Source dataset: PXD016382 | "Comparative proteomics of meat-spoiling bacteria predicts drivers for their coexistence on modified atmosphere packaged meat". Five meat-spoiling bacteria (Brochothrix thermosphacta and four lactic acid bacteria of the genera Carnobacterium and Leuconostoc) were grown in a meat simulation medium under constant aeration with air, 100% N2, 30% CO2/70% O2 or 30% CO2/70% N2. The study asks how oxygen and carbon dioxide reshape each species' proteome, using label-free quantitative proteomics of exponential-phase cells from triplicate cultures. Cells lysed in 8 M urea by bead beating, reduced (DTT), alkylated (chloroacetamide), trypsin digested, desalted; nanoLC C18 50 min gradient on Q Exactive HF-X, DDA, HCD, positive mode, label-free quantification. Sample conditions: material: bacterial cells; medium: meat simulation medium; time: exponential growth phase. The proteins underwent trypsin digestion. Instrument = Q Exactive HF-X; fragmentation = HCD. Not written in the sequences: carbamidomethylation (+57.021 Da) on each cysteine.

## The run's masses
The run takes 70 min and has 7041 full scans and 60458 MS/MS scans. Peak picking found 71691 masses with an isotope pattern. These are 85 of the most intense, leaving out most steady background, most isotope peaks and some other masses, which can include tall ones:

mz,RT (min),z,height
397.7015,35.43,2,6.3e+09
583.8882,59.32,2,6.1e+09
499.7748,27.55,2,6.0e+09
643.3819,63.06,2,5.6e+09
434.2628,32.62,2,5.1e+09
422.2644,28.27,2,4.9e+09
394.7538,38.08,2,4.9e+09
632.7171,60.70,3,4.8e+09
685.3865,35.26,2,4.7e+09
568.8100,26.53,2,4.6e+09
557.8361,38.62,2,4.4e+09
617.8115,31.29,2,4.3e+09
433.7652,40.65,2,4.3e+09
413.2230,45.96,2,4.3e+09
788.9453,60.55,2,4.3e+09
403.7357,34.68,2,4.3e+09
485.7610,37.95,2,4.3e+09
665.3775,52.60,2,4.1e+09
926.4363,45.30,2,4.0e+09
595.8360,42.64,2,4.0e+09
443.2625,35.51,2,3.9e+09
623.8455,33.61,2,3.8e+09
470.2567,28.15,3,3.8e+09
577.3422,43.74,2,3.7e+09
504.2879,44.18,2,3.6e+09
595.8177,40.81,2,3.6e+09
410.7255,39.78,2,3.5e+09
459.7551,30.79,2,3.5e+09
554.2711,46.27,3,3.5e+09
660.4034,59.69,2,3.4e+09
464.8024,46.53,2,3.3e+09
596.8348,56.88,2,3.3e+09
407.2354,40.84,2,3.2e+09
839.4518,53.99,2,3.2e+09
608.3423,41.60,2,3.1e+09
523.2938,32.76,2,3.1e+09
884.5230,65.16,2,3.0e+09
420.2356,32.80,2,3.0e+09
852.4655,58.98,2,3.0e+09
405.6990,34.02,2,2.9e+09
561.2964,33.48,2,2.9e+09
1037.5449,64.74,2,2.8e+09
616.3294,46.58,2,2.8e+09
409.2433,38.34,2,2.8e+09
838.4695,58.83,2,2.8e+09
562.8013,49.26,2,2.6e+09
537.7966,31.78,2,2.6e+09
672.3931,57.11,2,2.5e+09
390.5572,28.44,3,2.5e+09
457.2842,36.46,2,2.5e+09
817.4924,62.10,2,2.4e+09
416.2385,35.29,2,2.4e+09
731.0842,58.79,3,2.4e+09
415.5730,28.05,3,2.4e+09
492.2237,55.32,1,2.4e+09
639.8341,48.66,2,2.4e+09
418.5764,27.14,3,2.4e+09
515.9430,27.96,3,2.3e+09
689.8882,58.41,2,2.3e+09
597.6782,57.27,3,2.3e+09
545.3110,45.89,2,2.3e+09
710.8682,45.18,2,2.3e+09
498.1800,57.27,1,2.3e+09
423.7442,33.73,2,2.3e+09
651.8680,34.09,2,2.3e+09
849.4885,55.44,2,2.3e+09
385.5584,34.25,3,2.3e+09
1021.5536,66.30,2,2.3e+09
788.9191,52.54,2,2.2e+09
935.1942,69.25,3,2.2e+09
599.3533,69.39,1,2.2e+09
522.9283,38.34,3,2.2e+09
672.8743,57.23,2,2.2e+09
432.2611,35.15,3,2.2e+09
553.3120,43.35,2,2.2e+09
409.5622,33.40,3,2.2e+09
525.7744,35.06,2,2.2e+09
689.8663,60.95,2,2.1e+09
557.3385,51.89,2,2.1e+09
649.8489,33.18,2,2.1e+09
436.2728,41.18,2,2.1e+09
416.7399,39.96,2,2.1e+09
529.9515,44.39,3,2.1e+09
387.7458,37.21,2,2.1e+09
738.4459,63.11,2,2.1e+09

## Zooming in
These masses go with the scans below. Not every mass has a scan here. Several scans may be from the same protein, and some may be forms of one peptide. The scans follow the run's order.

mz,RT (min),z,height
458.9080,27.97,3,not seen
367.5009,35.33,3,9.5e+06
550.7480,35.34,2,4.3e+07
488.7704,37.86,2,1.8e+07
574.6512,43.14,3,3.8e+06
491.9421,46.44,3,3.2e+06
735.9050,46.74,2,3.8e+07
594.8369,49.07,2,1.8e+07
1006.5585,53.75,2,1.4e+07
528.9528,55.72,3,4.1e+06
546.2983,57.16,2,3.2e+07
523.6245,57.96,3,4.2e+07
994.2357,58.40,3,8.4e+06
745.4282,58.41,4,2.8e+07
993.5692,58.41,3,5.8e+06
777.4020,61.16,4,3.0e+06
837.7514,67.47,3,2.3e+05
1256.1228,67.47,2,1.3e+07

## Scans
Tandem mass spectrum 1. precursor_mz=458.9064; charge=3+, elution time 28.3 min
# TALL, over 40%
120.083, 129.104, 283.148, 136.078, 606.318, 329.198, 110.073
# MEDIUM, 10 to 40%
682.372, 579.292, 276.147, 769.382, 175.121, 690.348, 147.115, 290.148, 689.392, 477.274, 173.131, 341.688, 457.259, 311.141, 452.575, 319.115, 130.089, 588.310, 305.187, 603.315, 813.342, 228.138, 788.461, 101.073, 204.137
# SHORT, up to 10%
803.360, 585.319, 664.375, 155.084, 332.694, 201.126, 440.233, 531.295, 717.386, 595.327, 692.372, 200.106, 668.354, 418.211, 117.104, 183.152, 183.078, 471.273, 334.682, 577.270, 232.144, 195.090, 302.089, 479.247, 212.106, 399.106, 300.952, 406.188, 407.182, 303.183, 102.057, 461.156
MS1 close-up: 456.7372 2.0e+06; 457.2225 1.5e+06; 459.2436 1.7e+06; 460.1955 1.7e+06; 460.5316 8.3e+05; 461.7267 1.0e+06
Peak annotations: 175.121 -> y1 +R, 418.211 -> y3 +EN, 531.295 -> y4 +I, 668.354 -> y5 +H, 334.682 -> y5++, 195.090 -> b2 +HG, 479.247 -> b5 +VGQ, 276.147 -> b3-H2O, 101.073 -> imm Q, 102.057 -> imm E, 110.073 -> imm H
Assignment: HGVGQIDHIENR (90%)
Protein: Argininosuccinate synthase (argG, A0A1D2L779)
Probable co-eluting peptide: FYEATTGK/2 at m/z 458.73, with 147.115 -> y1, 204.137 -> y2, 305.187 -> y3, 311.141 -> b2, 477.274 -> y5, 606.318 -> y6, 769.382 -> y7

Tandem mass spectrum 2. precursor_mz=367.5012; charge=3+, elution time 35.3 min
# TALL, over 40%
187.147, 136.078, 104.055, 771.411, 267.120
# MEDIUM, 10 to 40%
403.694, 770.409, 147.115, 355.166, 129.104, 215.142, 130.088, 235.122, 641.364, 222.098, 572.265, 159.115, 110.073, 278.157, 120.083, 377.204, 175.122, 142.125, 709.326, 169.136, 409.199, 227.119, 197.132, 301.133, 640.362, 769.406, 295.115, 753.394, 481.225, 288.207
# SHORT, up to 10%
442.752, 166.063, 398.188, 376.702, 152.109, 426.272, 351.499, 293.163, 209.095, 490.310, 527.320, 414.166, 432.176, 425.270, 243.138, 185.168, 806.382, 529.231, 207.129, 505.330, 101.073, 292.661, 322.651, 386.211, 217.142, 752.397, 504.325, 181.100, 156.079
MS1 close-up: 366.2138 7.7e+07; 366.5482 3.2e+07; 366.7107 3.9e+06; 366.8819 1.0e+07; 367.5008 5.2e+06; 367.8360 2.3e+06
Peak annotations: 147.115 -> y1 +K, 278.157 -> y2 +M, 409.199 -> y3 +M, 572.265 -> y4 +Y, 709.326 -> y5 +H, 355.166 -> y5++, 806.382 -> y6 +P, 403.694 -> y6++, 295.115 -> b2 +MY, 529.231 -> b4 +PH, 129.104 -> y1-H2O, 130.088 -> y1-NH3, 267.120 -> a2, 398.188 -> internal YPH, 432.176 -> internal HYM, 104.055 -> imm M, 110.073 -> imm H, 136.078 -> imm Y
Assignment: MYPHYMMK (99%)
Protein: Glutamine--fructose-6-phosphate aminotransferase [isomerizing] (glmS, A0A1D2L2N9)

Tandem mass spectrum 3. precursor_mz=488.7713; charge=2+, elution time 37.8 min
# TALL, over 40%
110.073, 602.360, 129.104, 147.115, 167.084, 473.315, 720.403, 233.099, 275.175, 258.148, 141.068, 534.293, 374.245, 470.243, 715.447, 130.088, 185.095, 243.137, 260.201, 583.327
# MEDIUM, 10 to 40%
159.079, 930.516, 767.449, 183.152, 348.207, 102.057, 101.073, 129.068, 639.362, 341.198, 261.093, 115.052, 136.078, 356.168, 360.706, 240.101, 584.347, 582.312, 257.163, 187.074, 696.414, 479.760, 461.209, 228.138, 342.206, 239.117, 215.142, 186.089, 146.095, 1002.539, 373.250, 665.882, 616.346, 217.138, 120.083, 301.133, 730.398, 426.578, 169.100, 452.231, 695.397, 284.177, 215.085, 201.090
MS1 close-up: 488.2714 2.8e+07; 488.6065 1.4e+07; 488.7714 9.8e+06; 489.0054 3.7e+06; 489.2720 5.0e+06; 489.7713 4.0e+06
Peak annotations: 147.115 -> y1 +K, 275.175 -> y2 +Q, 374.245 -> y3 +V, 473.315 -> y4 +V, 602.360 -> y5 +E, 715.447 -> y6 +I, 261.093 -> b2 +EM, 129.104 -> y1-H2O, 130.088 -> y1-NH3, 257.163 -> y2-H2O, 258.148 -> y2-NH3, 584.347 -> y5-H2O, 356.168 -> b3-H2O, 102.057 -> a1, 233.099 -> a2, 479.760 -> precursor-NH3++, 342.206 -> internal IEV, 101.073 -> imm Q
Assignment: EMIEVVQK via the M+1 peak (99%)
Protein: LysR family transcriptional regulator (BTBSAS_20167, A0A1D2KZ27)

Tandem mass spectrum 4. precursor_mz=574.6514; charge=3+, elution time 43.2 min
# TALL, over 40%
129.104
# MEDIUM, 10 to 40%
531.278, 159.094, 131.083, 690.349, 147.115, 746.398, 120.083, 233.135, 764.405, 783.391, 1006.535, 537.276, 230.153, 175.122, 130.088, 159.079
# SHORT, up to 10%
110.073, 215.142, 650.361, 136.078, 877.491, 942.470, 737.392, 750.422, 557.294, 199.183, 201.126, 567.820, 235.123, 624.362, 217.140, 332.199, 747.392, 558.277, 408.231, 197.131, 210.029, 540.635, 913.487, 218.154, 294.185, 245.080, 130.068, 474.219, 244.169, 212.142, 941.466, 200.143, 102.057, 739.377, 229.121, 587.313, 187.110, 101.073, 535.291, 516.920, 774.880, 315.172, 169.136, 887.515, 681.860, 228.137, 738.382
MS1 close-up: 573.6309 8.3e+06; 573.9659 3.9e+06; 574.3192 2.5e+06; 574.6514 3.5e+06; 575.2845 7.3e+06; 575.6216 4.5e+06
Peak annotations: 147.115 -> y1 +K, 294.185 -> y2 +F, 408.231 -> y3 +N, 537.276 -> y4 +E, 650.361 -> y5 +I, 764.405 -> y6 +N, 877.491 -> y7 +L, 1006.535 -> y8 +E, 567.820 -> y9++ +K, 624.362 -> y10++ +I, 746.398 -> y12++ +ED, 540.635 -> y13+++ +K, 230.153 -> b2 +TK, 587.313 -> b5 +EDI, 129.104 -> y1-H2O, 130.088 -> y1-NH3, 737.392 -> y12-H2O++, 212.142 -> b2-H2O, 102.057 -> imm E, 120.083 -> imm F
Assignment: TKEDIKELNIENFK via the M+1 peak (99%)
Protein: LysR family transcriptional regulator (BTBSAS_20167, A0A1D2KZ27)

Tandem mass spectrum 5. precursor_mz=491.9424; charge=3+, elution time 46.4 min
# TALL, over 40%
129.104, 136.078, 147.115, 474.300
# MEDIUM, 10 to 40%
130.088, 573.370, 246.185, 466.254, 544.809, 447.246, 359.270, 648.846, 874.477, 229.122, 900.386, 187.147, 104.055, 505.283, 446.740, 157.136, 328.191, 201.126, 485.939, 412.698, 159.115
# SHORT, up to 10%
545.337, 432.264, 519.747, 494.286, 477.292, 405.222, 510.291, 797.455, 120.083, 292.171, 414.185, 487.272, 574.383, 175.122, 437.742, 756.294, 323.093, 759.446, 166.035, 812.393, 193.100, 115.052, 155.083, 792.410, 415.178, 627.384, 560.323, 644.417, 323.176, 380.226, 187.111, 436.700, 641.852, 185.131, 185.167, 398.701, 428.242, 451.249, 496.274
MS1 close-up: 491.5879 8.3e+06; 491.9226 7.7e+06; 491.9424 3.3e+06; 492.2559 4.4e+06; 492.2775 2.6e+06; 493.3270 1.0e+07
Peak annotations: 175.122 -> y1 +R, 432.264 -> y3 +KE, 644.417 -> y5 +VL, 759.446 -> y6 +D, 380.226 -> y6++, 874.477 -> y7 +D, 437.742 -> y7++, 494.286 -> y8++ +I, 544.809 -> y9++ +T, 627.384 -> y5-NH3, 812.393 -> b8-H2O, 485.939 -> precursor-H2O+++
Assignment: QASVTIDDVLKER (90%)
Protein: LysR family transcriptional regulator (BTBSAS_20167, A0A1D2KZ27)

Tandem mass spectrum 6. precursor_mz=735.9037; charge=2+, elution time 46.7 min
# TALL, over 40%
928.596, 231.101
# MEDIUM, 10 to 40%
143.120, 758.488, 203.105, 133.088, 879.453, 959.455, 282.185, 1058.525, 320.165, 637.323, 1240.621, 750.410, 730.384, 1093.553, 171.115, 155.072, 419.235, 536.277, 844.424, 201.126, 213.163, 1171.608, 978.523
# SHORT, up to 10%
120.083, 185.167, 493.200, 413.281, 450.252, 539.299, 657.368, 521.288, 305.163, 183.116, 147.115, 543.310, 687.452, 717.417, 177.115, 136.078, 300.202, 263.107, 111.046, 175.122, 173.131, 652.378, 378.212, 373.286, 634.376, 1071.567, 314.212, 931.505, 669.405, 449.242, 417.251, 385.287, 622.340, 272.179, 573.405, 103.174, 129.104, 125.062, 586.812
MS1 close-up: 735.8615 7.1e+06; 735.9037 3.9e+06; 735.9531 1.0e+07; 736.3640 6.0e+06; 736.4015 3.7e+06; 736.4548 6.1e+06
Peak annotations: 175.122 -> y1 +R, 417.251 -> y3 +IE, 730.384 -> y6 +PTD, 844.424 -> y7 +N, 959.455 -> y8 +D, 1058.525 -> y9 +V, 1171.608 -> y10 +L, 201.126 -> b2 +VT, 413.281 -> b4 +VL, 183.116 -> b2-H2O, 282.185 -> b3-H2O, 173.131 -> a2, 385.287 -> a4
Assignment: VTVLVDNPTDIER (99%)
Protein: LysR family transcriptional regulator (BTBSAS_20167, A0A1D2KZ27)
Probable co-eluting peptide: TEFDVELTSAGSSK/2 at m/z 735.86, with 147.115 -> y1, 231.101 -> b2, 449.242 -> y5, 493.200 -> b4, 536.277 -> y6, 637.323 -> y7, 750.410 -> y8, 879.453 -> y9, 978.523 -> y10, 1093.553 -> y11, 1240.621 -> y12

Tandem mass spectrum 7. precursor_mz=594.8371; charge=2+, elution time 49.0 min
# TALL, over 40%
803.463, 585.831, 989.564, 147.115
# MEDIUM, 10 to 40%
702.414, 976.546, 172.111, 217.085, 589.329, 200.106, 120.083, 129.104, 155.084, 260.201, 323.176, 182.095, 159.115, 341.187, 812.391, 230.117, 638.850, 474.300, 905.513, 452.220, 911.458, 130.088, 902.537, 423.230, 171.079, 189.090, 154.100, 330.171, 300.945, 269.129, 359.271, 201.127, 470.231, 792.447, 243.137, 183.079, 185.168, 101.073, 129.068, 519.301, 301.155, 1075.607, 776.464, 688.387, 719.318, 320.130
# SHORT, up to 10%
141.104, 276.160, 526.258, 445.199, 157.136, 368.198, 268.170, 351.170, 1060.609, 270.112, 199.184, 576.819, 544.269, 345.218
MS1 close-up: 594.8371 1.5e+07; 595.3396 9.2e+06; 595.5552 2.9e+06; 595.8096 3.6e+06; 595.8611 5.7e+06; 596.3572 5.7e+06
Compared with scan 5, the neutral mass is about 285.15 Da lighter. Moved by the same mass: that scan's y3 to 147.115 (y1 here), y5 to 359.271 (y3 here), y6 to 474.300 (y4 here), y7 to 589.329 (y5 here).
Peak annotations: 147.115 -> y1 +K, 260.201 -> y2 +L, 359.271 -> y3 +V, 474.300 -> y4 +D, 589.329 -> y5 +D, 702.414 -> y6 +I, 803.463 -> y7 +T, 902.537 -> y8 +V, 989.564 -> y9 +S, 1060.609 -> y10 +A, 200.106 -> b2 +QA, 129.104 -> y1-H2O, 130.088 -> y1-NH3, 182.095 -> b2-H2O, 183.079 -> b2-NH3, 269.129 -> b3-H2O, 270.112 -> b3-NH3, 368.198 -> b4-H2O, 470.231 -> b5-NH3, 812.391 -> b8-H2O, 911.458 -> b9-H2O, 101.073 -> a1, 172.111 -> a2, 585.831 -> precursor-H2O++, 201.127 -> internal VT, 330.171 -> internal TID, 445.199 -> internal TIDD
Assignment: QASVTIDDVLK (99%)
Protein: LysR family transcriptional regulator (BTBSAS_20167, A0A1D2KZ27)

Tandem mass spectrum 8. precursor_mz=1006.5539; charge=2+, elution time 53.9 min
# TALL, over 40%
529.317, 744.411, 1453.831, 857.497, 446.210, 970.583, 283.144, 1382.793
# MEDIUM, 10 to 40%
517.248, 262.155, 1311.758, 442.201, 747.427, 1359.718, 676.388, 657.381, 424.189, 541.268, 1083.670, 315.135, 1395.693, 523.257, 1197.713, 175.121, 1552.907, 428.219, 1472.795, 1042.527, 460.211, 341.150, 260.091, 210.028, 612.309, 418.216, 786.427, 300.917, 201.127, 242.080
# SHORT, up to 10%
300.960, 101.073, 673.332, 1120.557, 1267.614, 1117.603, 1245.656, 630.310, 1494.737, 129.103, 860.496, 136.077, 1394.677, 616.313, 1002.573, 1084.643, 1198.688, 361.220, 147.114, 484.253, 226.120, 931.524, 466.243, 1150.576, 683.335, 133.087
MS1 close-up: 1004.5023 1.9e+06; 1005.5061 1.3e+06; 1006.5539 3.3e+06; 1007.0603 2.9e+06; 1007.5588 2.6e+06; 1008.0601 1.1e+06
Peak annotations: 175.121 -> y1 +R, 262.155 -> y2 +S, 361.220 -> y3 +V, 529.317 -> y5 +PA, 657.381 -> y6 +Q, 744.411 -> y7 +S, 857.497 -> y8 +L, 970.583 -> y9 +L, 1083.670 -> y10 +L, 1197.713 -> y11 +N, 1311.758 -> y12 +N, 1382.793 -> y13 +A, 1453.831 -> y14 +A, 1552.907 -> y15 +V, 260.091 -> b3 +DGS, 460.211 -> b5 +VT, 1042.527 -> b11, 242.080 -> b3-H2O, 341.150 -> b4-H2O, 442.201 -> b5-H2O, 541.268 -> b6-H2O, 612.309 -> b7-H2O, 201.127 -> internal VT, 226.120 -> internal QP, 101.073 -> imm Q
Assignment: DGSVTVAANNLLLSQPAVSR (99%)
Protein: LysR family transcriptional regulator (BTBSAS_20167, A0A1D2KZ27)
Probable co-eluting peptide: AQDILINQDAAIAPIYQR/2 at m/z 1007.06, with 315.135 -> b3, 428.219 -> b4, 676.388 -> y5, 747.427 -> y6, 1359.718 -> y12

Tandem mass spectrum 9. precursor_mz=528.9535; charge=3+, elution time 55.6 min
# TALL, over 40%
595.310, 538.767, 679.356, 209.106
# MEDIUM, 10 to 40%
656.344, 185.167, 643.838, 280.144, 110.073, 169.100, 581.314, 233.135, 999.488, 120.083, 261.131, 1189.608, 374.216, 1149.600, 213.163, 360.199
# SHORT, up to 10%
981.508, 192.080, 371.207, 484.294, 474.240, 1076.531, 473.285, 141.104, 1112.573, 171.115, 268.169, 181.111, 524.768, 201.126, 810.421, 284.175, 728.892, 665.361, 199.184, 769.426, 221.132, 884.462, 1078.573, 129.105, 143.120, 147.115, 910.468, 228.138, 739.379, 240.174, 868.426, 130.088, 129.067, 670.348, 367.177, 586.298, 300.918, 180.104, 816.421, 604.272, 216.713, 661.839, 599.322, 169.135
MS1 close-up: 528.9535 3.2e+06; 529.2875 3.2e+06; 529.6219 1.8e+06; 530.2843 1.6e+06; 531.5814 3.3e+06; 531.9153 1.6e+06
Peak annotations: 147.115 -> y1 +K, 284.175 -> y2 +H, 371.207 -> y3 +S, 484.294 -> y4 +L, 599.322 -> y5 +D, 656.344 -> y6 +G, 769.426 -> y7 +I, 884.462 -> y8 +D, 999.488 -> y9 +D, 1112.573 -> y10 +I, 213.163 -> b2 +VL, 360.199 -> b3 +M(ox), 473.285 -> b4 +L, 816.421 -> b7 +IDD, 129.105 -> y1-H2O, 130.088 -> y1-NH3, 581.314 -> y5-H2O, 185.167 -> a2, 374.216 -> internal LM(ox)L, 110.073 -> imm H
Assignment: VLM(ox)LIDDIGDLSHK (90%)
Protein: LysR family transcriptional regulator (BTBSAS_20167, A0A1D2KZ27)

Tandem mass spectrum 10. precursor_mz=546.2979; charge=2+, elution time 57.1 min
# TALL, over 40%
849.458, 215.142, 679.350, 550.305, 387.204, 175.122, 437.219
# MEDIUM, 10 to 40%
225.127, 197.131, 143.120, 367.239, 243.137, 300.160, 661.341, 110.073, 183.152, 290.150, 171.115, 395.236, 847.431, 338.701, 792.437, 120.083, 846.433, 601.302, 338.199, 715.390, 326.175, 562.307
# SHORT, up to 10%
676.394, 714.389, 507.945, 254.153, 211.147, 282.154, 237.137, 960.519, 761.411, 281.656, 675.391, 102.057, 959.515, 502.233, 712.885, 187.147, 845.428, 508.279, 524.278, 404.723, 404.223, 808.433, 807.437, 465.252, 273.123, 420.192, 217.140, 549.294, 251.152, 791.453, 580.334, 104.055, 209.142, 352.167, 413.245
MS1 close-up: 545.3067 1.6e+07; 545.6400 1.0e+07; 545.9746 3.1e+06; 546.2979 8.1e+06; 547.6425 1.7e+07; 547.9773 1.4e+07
Peak annotations: 175.122 -> y1 +R, 290.150 -> y2 +D, 437.219 -> y3 +F, 550.305 -> y4 +L, 679.350 -> y5 +E, 792.437 -> y6 +L, 849.458 -> y7 +G, 243.137 -> b2 +EL, 300.160 -> b3 +G, 413.245 -> b4 +L, 273.123 -> y2-NH3, 420.192 -> y3-NH3, 661.341 -> y5-H2O, 225.127 -> b2-H2O, 395.236 -> b4-H2O, 524.278 -> b5-H2O, 102.057 -> a1, 215.142 -> a2, 143.120 -> internal LG-CO, 171.115 -> internal LG, 120.083 -> imm F
Assignment: ELGLELFDR (99%)
Protein: LysR family transcriptional regulator (BTBSAS_20167, A0A1D2KZ27)
Probable co-eluting peptide: LPLDVHLMIVDPDR/3 at m/z 544.97, with 211.147 -> b2, 387.204 -> y3, 502.233 -> y4, 601.302 -> y5, 675.391 -> b6, 714.389 -> y6, 845.428 -> y7

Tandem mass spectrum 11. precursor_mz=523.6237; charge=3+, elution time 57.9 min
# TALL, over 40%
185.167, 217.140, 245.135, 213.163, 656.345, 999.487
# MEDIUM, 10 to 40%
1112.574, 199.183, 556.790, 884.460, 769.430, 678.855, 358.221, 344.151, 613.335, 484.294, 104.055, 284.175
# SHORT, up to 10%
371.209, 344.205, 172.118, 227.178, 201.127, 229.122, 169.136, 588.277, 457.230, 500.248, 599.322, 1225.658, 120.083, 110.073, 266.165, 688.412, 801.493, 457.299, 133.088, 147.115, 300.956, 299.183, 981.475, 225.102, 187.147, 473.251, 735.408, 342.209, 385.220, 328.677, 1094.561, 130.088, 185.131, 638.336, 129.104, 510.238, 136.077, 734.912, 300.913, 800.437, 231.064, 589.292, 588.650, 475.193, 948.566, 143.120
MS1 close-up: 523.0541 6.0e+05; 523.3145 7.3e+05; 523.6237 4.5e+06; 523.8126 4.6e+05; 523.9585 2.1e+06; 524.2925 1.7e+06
Relative to scan 9, the neutral mass is about 15.99 Da lighter. Shared peaks include scan 9's y3, y4, y5, y6, y7, y8, y9 and y10. Moved by the same mass: that scan's b3 to 344.205, b7 to 800.437.
Peak annotations: 147.115 -> y1 +K, 284.175 -> y2 +H, 371.209 -> y3 +S, 484.294 -> y4 +L, 599.322 -> y5 +D, 656.345 -> y6 +G, 328.677 -> y6++, 769.430 -> y7 +I, 385.220 -> y7++, 884.460 -> y8 +D, 999.487 -> y9 +D, 500.248 -> y9++, 1112.574 -> y10 +I, 556.790 -> y10++, 1225.658 -> y11 +L, 613.335 -> y11++, 678.855 -> y12++ +M, 213.163 -> b2 +VL, 344.205 -> b3 +M, 800.437 -> b7, 129.104 -> y1-H2O, 130.088 -> y1-NH3, 266.165 -> y2-H2O, 638.336 -> y6-H2O, 981.475 -> y9-H2O, 1094.561 -> y10-H2O, 185.167 -> a2, 199.183 -> internal LI-CO, 201.127 -> internal LS, 217.140 -> internal LM-CO, 225.102 -> internal SH, 227.178 -> internal LI, 229.122 -> internal ID, 231.064 -> internal DD, 245.135 -> internal LM, 342.209 -> internal LID, 344.151 -> internal IDD, 358.221 -> internal LML, 473.251 -> internal MLID, 104.055 -> imm M, 110.073 -> imm H
Assignment: VLMLIDDIGDLSHK (99%)
Protein: LysR family transcriptional regulator (BTBSAS_20167, A0A1D2KZ27)

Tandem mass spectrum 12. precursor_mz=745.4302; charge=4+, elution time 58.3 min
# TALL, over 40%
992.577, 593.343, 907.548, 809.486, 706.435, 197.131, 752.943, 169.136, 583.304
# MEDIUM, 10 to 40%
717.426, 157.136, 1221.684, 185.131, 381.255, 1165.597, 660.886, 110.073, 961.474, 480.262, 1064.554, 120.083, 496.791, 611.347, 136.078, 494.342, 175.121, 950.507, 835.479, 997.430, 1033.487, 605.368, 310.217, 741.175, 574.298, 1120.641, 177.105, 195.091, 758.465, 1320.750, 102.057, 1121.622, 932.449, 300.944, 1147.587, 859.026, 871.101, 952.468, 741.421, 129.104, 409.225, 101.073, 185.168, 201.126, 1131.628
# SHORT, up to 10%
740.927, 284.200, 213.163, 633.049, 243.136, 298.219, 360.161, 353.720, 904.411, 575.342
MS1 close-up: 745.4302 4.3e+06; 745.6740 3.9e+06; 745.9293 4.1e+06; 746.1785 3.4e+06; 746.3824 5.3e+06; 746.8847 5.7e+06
Peak annotations: 175.121 -> y1 +R, 758.465 -> y6, 992.577 -> y8 +PH, 496.791 -> y8++, 1120.641 -> y9 +Q, 1221.684 -> y10 +T, 611.347 -> y10++, 1320.750 -> y11 +V, 660.886 -> y11++, 717.426 -> y12++ +L, 752.943 -> y13++ +A, 809.486 -> y14++ +I, 859.026 -> y15++ +V, 907.548 -> y16++ +P, 605.368 -> y16+++, 195.091 -> b2 +HG, 409.225 -> b4 +TI, 480.262 -> b5 +A, 593.343 -> b6 +L, 706.435 -> b7 +I, 353.720 -> b7++, 835.479 -> b8 +E, 950.507 -> b9 +D, 1064.554 -> b10 +N, 1165.597 -> b11 +T, 583.304 -> b11++, 575.342 -> b6-H2O, 1147.587 -> b11-H2O, 574.298 -> b11-H2O++, 740.927 -> precursor-H2O++++, 741.175 -> precursor-NH3++++, 157.136 -> internal IA-CO, 169.136 -> internal PV-CO, 185.131 -> internal IA, 185.168 -> internal VI-CO, 197.131 -> internal PV, 201.126 -> internal VT, 213.163 -> internal VI, 243.136 -> internal IE, 284.200 -> internal VIA, 298.219 -> internal IAL, 310.217 -> internal PVI, 381.255 -> internal PVIA, 494.342 -> internal PVIAL, 101.073 -> imm Q, 102.057 -> imm E, 110.073 -> imm H, 741.421 -> precursor-NH3++++ M+1
Assignment: HGTIALIEDNTPVIALVTQPHTQLQIR (99%)
Protein: Glutamine--fructose-6-phosphate aminotransferase [isomerizing] (glmS, A0A1D2L2N9)

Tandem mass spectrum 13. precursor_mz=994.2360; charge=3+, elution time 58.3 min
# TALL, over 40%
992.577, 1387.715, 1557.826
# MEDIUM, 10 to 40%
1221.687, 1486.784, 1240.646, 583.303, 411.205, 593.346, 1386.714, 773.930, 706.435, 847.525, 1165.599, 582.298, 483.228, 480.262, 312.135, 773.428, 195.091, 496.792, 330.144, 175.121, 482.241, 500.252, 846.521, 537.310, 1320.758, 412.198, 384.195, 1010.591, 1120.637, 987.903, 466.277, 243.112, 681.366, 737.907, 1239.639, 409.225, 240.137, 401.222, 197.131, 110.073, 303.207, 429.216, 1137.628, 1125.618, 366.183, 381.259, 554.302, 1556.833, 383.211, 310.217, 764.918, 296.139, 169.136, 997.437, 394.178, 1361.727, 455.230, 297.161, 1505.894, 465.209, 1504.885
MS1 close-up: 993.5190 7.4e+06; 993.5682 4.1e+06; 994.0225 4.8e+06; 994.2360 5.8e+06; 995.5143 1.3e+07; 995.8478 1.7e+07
Peak annotations: 175.121 -> y1 +R, 992.577 -> y8, 496.792 -> y8++, 1120.637 -> y9 +Q, 1221.687 -> y10 +T, 1320.758 -> y11 +V, 1504.885 -> y13 +AL, 195.091 -> b2 +HG, 296.139 -> b3 +T, 409.225 -> b4 +I, 480.262 -> b5 +A, 593.346 -> b6 +L, 706.435 -> b7 +I, 1165.599 -> b11, 583.303 -> b11++, 1361.727 -> b13 +PV, 681.366 -> b13++, 737.907 -> b14++ +I, 773.428 -> b15++ +A, 764.918 -> b15-NH3++, 310.217 -> internal PVI, 110.073 -> imm H, 773.930 -> b15++ M+1, 1505.894 -> y13 M+1
Assignment: HGTIALIEDNTPVIALVTQPHTQLQIR via the M+2 peak (99%)
Protein: Glutamine--fructose-6-phosphate aminotransferase [isomerizing] (glmS, A0A1D2L2N9)

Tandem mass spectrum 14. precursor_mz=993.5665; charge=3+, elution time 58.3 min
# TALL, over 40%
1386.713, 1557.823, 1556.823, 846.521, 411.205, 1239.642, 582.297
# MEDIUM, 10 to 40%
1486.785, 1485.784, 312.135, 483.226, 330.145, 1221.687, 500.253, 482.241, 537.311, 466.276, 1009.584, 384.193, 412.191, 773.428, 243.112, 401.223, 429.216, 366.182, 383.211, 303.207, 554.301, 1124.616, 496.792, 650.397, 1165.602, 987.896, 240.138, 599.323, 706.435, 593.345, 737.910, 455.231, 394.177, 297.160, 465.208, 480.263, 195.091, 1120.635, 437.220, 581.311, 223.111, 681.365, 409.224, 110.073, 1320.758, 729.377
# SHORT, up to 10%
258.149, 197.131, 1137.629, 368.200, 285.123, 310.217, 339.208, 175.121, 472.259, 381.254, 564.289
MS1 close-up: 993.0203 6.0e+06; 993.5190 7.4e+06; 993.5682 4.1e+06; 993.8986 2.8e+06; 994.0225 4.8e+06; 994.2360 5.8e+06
Same neutral mass as scan 12, at another charge and at about the same time. The peaks in common include that scan's b6, b7, b11, y1, y8++, y9, y10 and y11.
Peak annotations: 175.121 -> y1 +R, 496.792 -> y8++, 1120.635 -> y9 +Q, 1221.687 -> y10 +T, 1320.758 -> y11 +V, 195.091 -> b2 +HG, 409.224 -> b4 +TI, 480.263 -> b5 +A, 593.345 -> b6 +L, 706.435 -> b7 +I, 1165.602 -> b11, 681.365 -> b13++ +PV, 737.910 -> b14++ +I, 773.428 -> b15++ +A, 987.896 -> precursor-NH3+++, 110.073 -> imm H
Assignment: HGTIALIEDNTPVIALVTQPHTQLQIR (99%)
Protein: Glutamine--fructose-6-phosphate aminotransferase [isomerizing] (glmS, A0A1D2L2N9)

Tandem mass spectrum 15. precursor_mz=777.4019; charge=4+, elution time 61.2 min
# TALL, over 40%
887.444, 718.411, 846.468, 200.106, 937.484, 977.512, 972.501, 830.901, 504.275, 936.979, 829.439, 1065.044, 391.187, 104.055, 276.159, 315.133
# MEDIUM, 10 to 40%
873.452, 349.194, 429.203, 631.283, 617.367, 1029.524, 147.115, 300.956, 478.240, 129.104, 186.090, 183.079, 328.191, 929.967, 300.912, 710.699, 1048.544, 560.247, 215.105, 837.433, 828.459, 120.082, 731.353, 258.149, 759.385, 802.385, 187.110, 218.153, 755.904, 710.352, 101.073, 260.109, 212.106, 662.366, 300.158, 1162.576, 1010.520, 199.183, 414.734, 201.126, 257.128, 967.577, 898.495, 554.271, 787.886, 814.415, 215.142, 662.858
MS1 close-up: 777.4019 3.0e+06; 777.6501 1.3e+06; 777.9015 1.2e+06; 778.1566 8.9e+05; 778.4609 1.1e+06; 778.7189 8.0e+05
Peak annotations: 147.115 -> y1 +K, 276.159 -> y2 +E, 391.187 -> y3 +D, 504.275 -> y4 +I, 617.367 -> y5 +I, 718.411 -> y6 +T, 846.468 -> y7 +Q, 977.512 -> y8 +M, 1048.544 -> y9 +A, 759.385 -> y27++++, 200.106 -> b2 +AQ, 315.133 -> b3 +D, 802.385 -> b14++, 830.901 -> b15++ +G, 554.271 -> b15+++, 887.444 -> b16++ +I, 936.979 -> b17++ +V, 972.501 -> b18++ +A, 1029.524 -> b19++ +N, 1065.044 -> b20++ +A, 129.104 -> y1-H2O, 258.149 -> y2-H2O, 828.459 -> y7-H2O, 829.439 -> y7-NH3, 414.734 -> y7-H2O++, 183.079 -> b2-NH3, 186.090 -> internal AN, 215.142 -> internal TI, 257.128 -> internal ANA, 260.109 -> internal MQ, 300.158 -> internal ELG, 328.191 -> internal DIV, 101.073 -> imm Q, 104.055 -> imm M, 937.484 -> b17++ M+1
Assignment: AQDIVQVHDM(ox)AHELGIVANAMQTIIDEK via the M+1 peak (90%)
Protein: Glutamine--fructose-6-phosphate aminotransferase [isomerizing] (glmS, A0A1D2L2N9)

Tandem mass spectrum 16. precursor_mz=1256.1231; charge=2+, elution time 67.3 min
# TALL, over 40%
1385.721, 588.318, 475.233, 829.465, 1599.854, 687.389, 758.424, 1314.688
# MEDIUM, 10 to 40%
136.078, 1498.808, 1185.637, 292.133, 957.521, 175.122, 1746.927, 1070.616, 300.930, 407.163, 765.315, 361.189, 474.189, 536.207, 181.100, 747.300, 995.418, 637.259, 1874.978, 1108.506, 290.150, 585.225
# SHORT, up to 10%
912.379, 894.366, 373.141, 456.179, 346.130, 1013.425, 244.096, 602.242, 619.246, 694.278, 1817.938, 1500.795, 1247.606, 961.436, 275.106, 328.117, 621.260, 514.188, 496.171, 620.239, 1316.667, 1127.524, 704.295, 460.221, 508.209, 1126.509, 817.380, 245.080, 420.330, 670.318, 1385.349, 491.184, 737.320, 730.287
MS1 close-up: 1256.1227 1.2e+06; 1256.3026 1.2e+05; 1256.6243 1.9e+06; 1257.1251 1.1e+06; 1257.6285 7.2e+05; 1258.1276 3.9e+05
Peak annotations: 175.122 -> y1 +R, 290.150 -> y2 +D, 361.189 -> y3 +A, 475.233 -> y4 +N, 588.318 -> y5 +I, 687.389 -> y6 +V, 758.424 -> y7 +A, 829.465 -> y8 +A, 957.521 -> y9 +Q, 1070.616 -> y10 +L, 1185.637 -> y11 +D, 1314.688 -> y12 +E, 1385.721 -> y13 +A, 1498.808 -> y14 +I, 1599.854 -> y15 +T, 1746.927 -> y16 +F, 1874.978 -> y18 +GA, 292.133 -> b2 +YQ, 407.163 -> b3 +D, 536.207 -> b4 +E, 637.259 -> b5 +T, 694.278 -> b6 +G, 765.315 -> b7 +A, 912.379 -> b8 +F, 1013.425 -> b9 +T, 1126.509 -> b10 +I, 275.106 -> b2-NH3, 619.246 -> b5-H2O, 747.300 -> b7-H2O, 894.366 -> b8-H2O, 995.418 -> b9-H2O, 1108.506 -> b10-H2O, 508.209 -> a4, 737.320 -> a7, 1247.606 -> precursor-NH3++, 244.096 -> internal QD, 245.080 -> internal DE, 328.117 -> internal DET-H2O, 346.130 -> internal DET, 373.141 -> internal QDE, 474.189 -> internal QDET, 136.078 -> imm Y
Assignment: YQDETGAFTIAEDLQAAVINADR (99%)
Protein: Glutamine--fructose-6-phosphate aminotransferase [isomerizing] (glmS, A0A1D2L2N9)

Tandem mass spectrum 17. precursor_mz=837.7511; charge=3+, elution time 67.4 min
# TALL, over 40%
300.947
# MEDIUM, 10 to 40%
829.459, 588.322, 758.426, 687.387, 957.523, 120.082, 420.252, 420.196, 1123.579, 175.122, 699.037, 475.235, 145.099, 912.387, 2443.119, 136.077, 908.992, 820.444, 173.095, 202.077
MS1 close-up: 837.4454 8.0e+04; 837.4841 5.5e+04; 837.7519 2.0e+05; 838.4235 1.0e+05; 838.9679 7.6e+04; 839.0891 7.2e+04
Same neutral mass as scan 16, at another charge and at about the same time. Shared peaks include scan 16's b8, y1, y4, y5, y6, y7, y8 and y9.
Peak annotations: 175.122 -> y1 +R, 475.235 -> y4 +NAD, 588.322 -> y5 +I, 687.387 -> y6 +V, 758.426 -> y7 +A, 829.459 -> y8 +A, 957.523 -> y9 +Q, 912.387 -> b8, 120.082 -> imm F, 136.077 -> imm Y
Assignment: YQDETGAFTIAEDLQAAVINADR (90%)
Protein: Glutamine--fructose-6-phosphate aminotransferase [isomerizing] (glmS, A0A1D2L2N9)

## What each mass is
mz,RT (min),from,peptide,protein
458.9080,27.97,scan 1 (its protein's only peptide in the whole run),HGVGQIDHIENR,argG (rests on one peptide)
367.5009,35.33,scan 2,MYPHYMMK,glmS
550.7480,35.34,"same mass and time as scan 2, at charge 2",MYPHYMMK,glmS
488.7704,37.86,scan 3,EMIEVVQK via the M+1 peak,LysR family transcriptional regulator (A0A1D2KZ27)
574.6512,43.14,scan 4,TKEDIKELNIENFK via the M+1 peak,LysR family transcriptional regulator (A0A1D2KZ27)
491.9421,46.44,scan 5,QASVTIDDVLKER,LysR family transcriptional regulator (A0A1D2KZ27)
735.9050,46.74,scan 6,VTVLVDNPTDIER,LysR family transcriptional regulator (A0A1D2KZ27)
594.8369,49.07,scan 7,QASVTIDDVLK,LysR family transcriptional regulator (A0A1D2KZ27)
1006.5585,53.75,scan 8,DGSVTVAANNLLLSQPAVSR,LysR family transcriptional regulator (A0A1D2KZ27)
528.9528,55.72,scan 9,VLM(ox)LIDDIGDLSHK,LysR family transcriptional regulator (A0A1D2KZ27)
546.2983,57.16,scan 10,ELGLELFDR,LysR family transcriptional regulator (A0A1D2KZ27)
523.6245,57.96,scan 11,VLMLIDDIGDLSHK,LysR family transcriptional regulator (A0A1D2KZ27)
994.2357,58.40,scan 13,HGTIALIEDNTPVIALVTQPHTQLQIR via the M+2 peak,glmS
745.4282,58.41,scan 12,HGTIALIEDNTPVIALVTQPHTQLQIR,glmS
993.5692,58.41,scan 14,HGTIALIEDNTPVIALVTQPHTQLQIR,glmS
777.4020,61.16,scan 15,AQDIVQVHDM(ox)AHELGIVANAMQTIIDEK via the M+1 peak,glmS
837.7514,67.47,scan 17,YQDETGAFTIAEDLQAAVINADR,glmS
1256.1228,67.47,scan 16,YQDETGAFTIAEDLQAAVINADR,glmS

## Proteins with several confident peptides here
- Scans 2, 12, 13, 14, 15, 16 and 17: 4 peptides of Glutamine--fructose-6-phosphate aminotransferase [isomerizing] (glmS, A0A1D2L2N9). These scans cover residues 248-255, 271-293, 420-447 and 501-527 of its 601 residues.
- Scans 3, 4, 5, 6, 7, 8, 9, 10 and 11: 8 peptides of LysR family transcriptional regulator (BTBSAS_20167, A0A1D2KZ27). These scans cover residues 15-34, 42-50, 71-84, 120-132, 176-188, 248-261 and 282-289 of its 292 residues.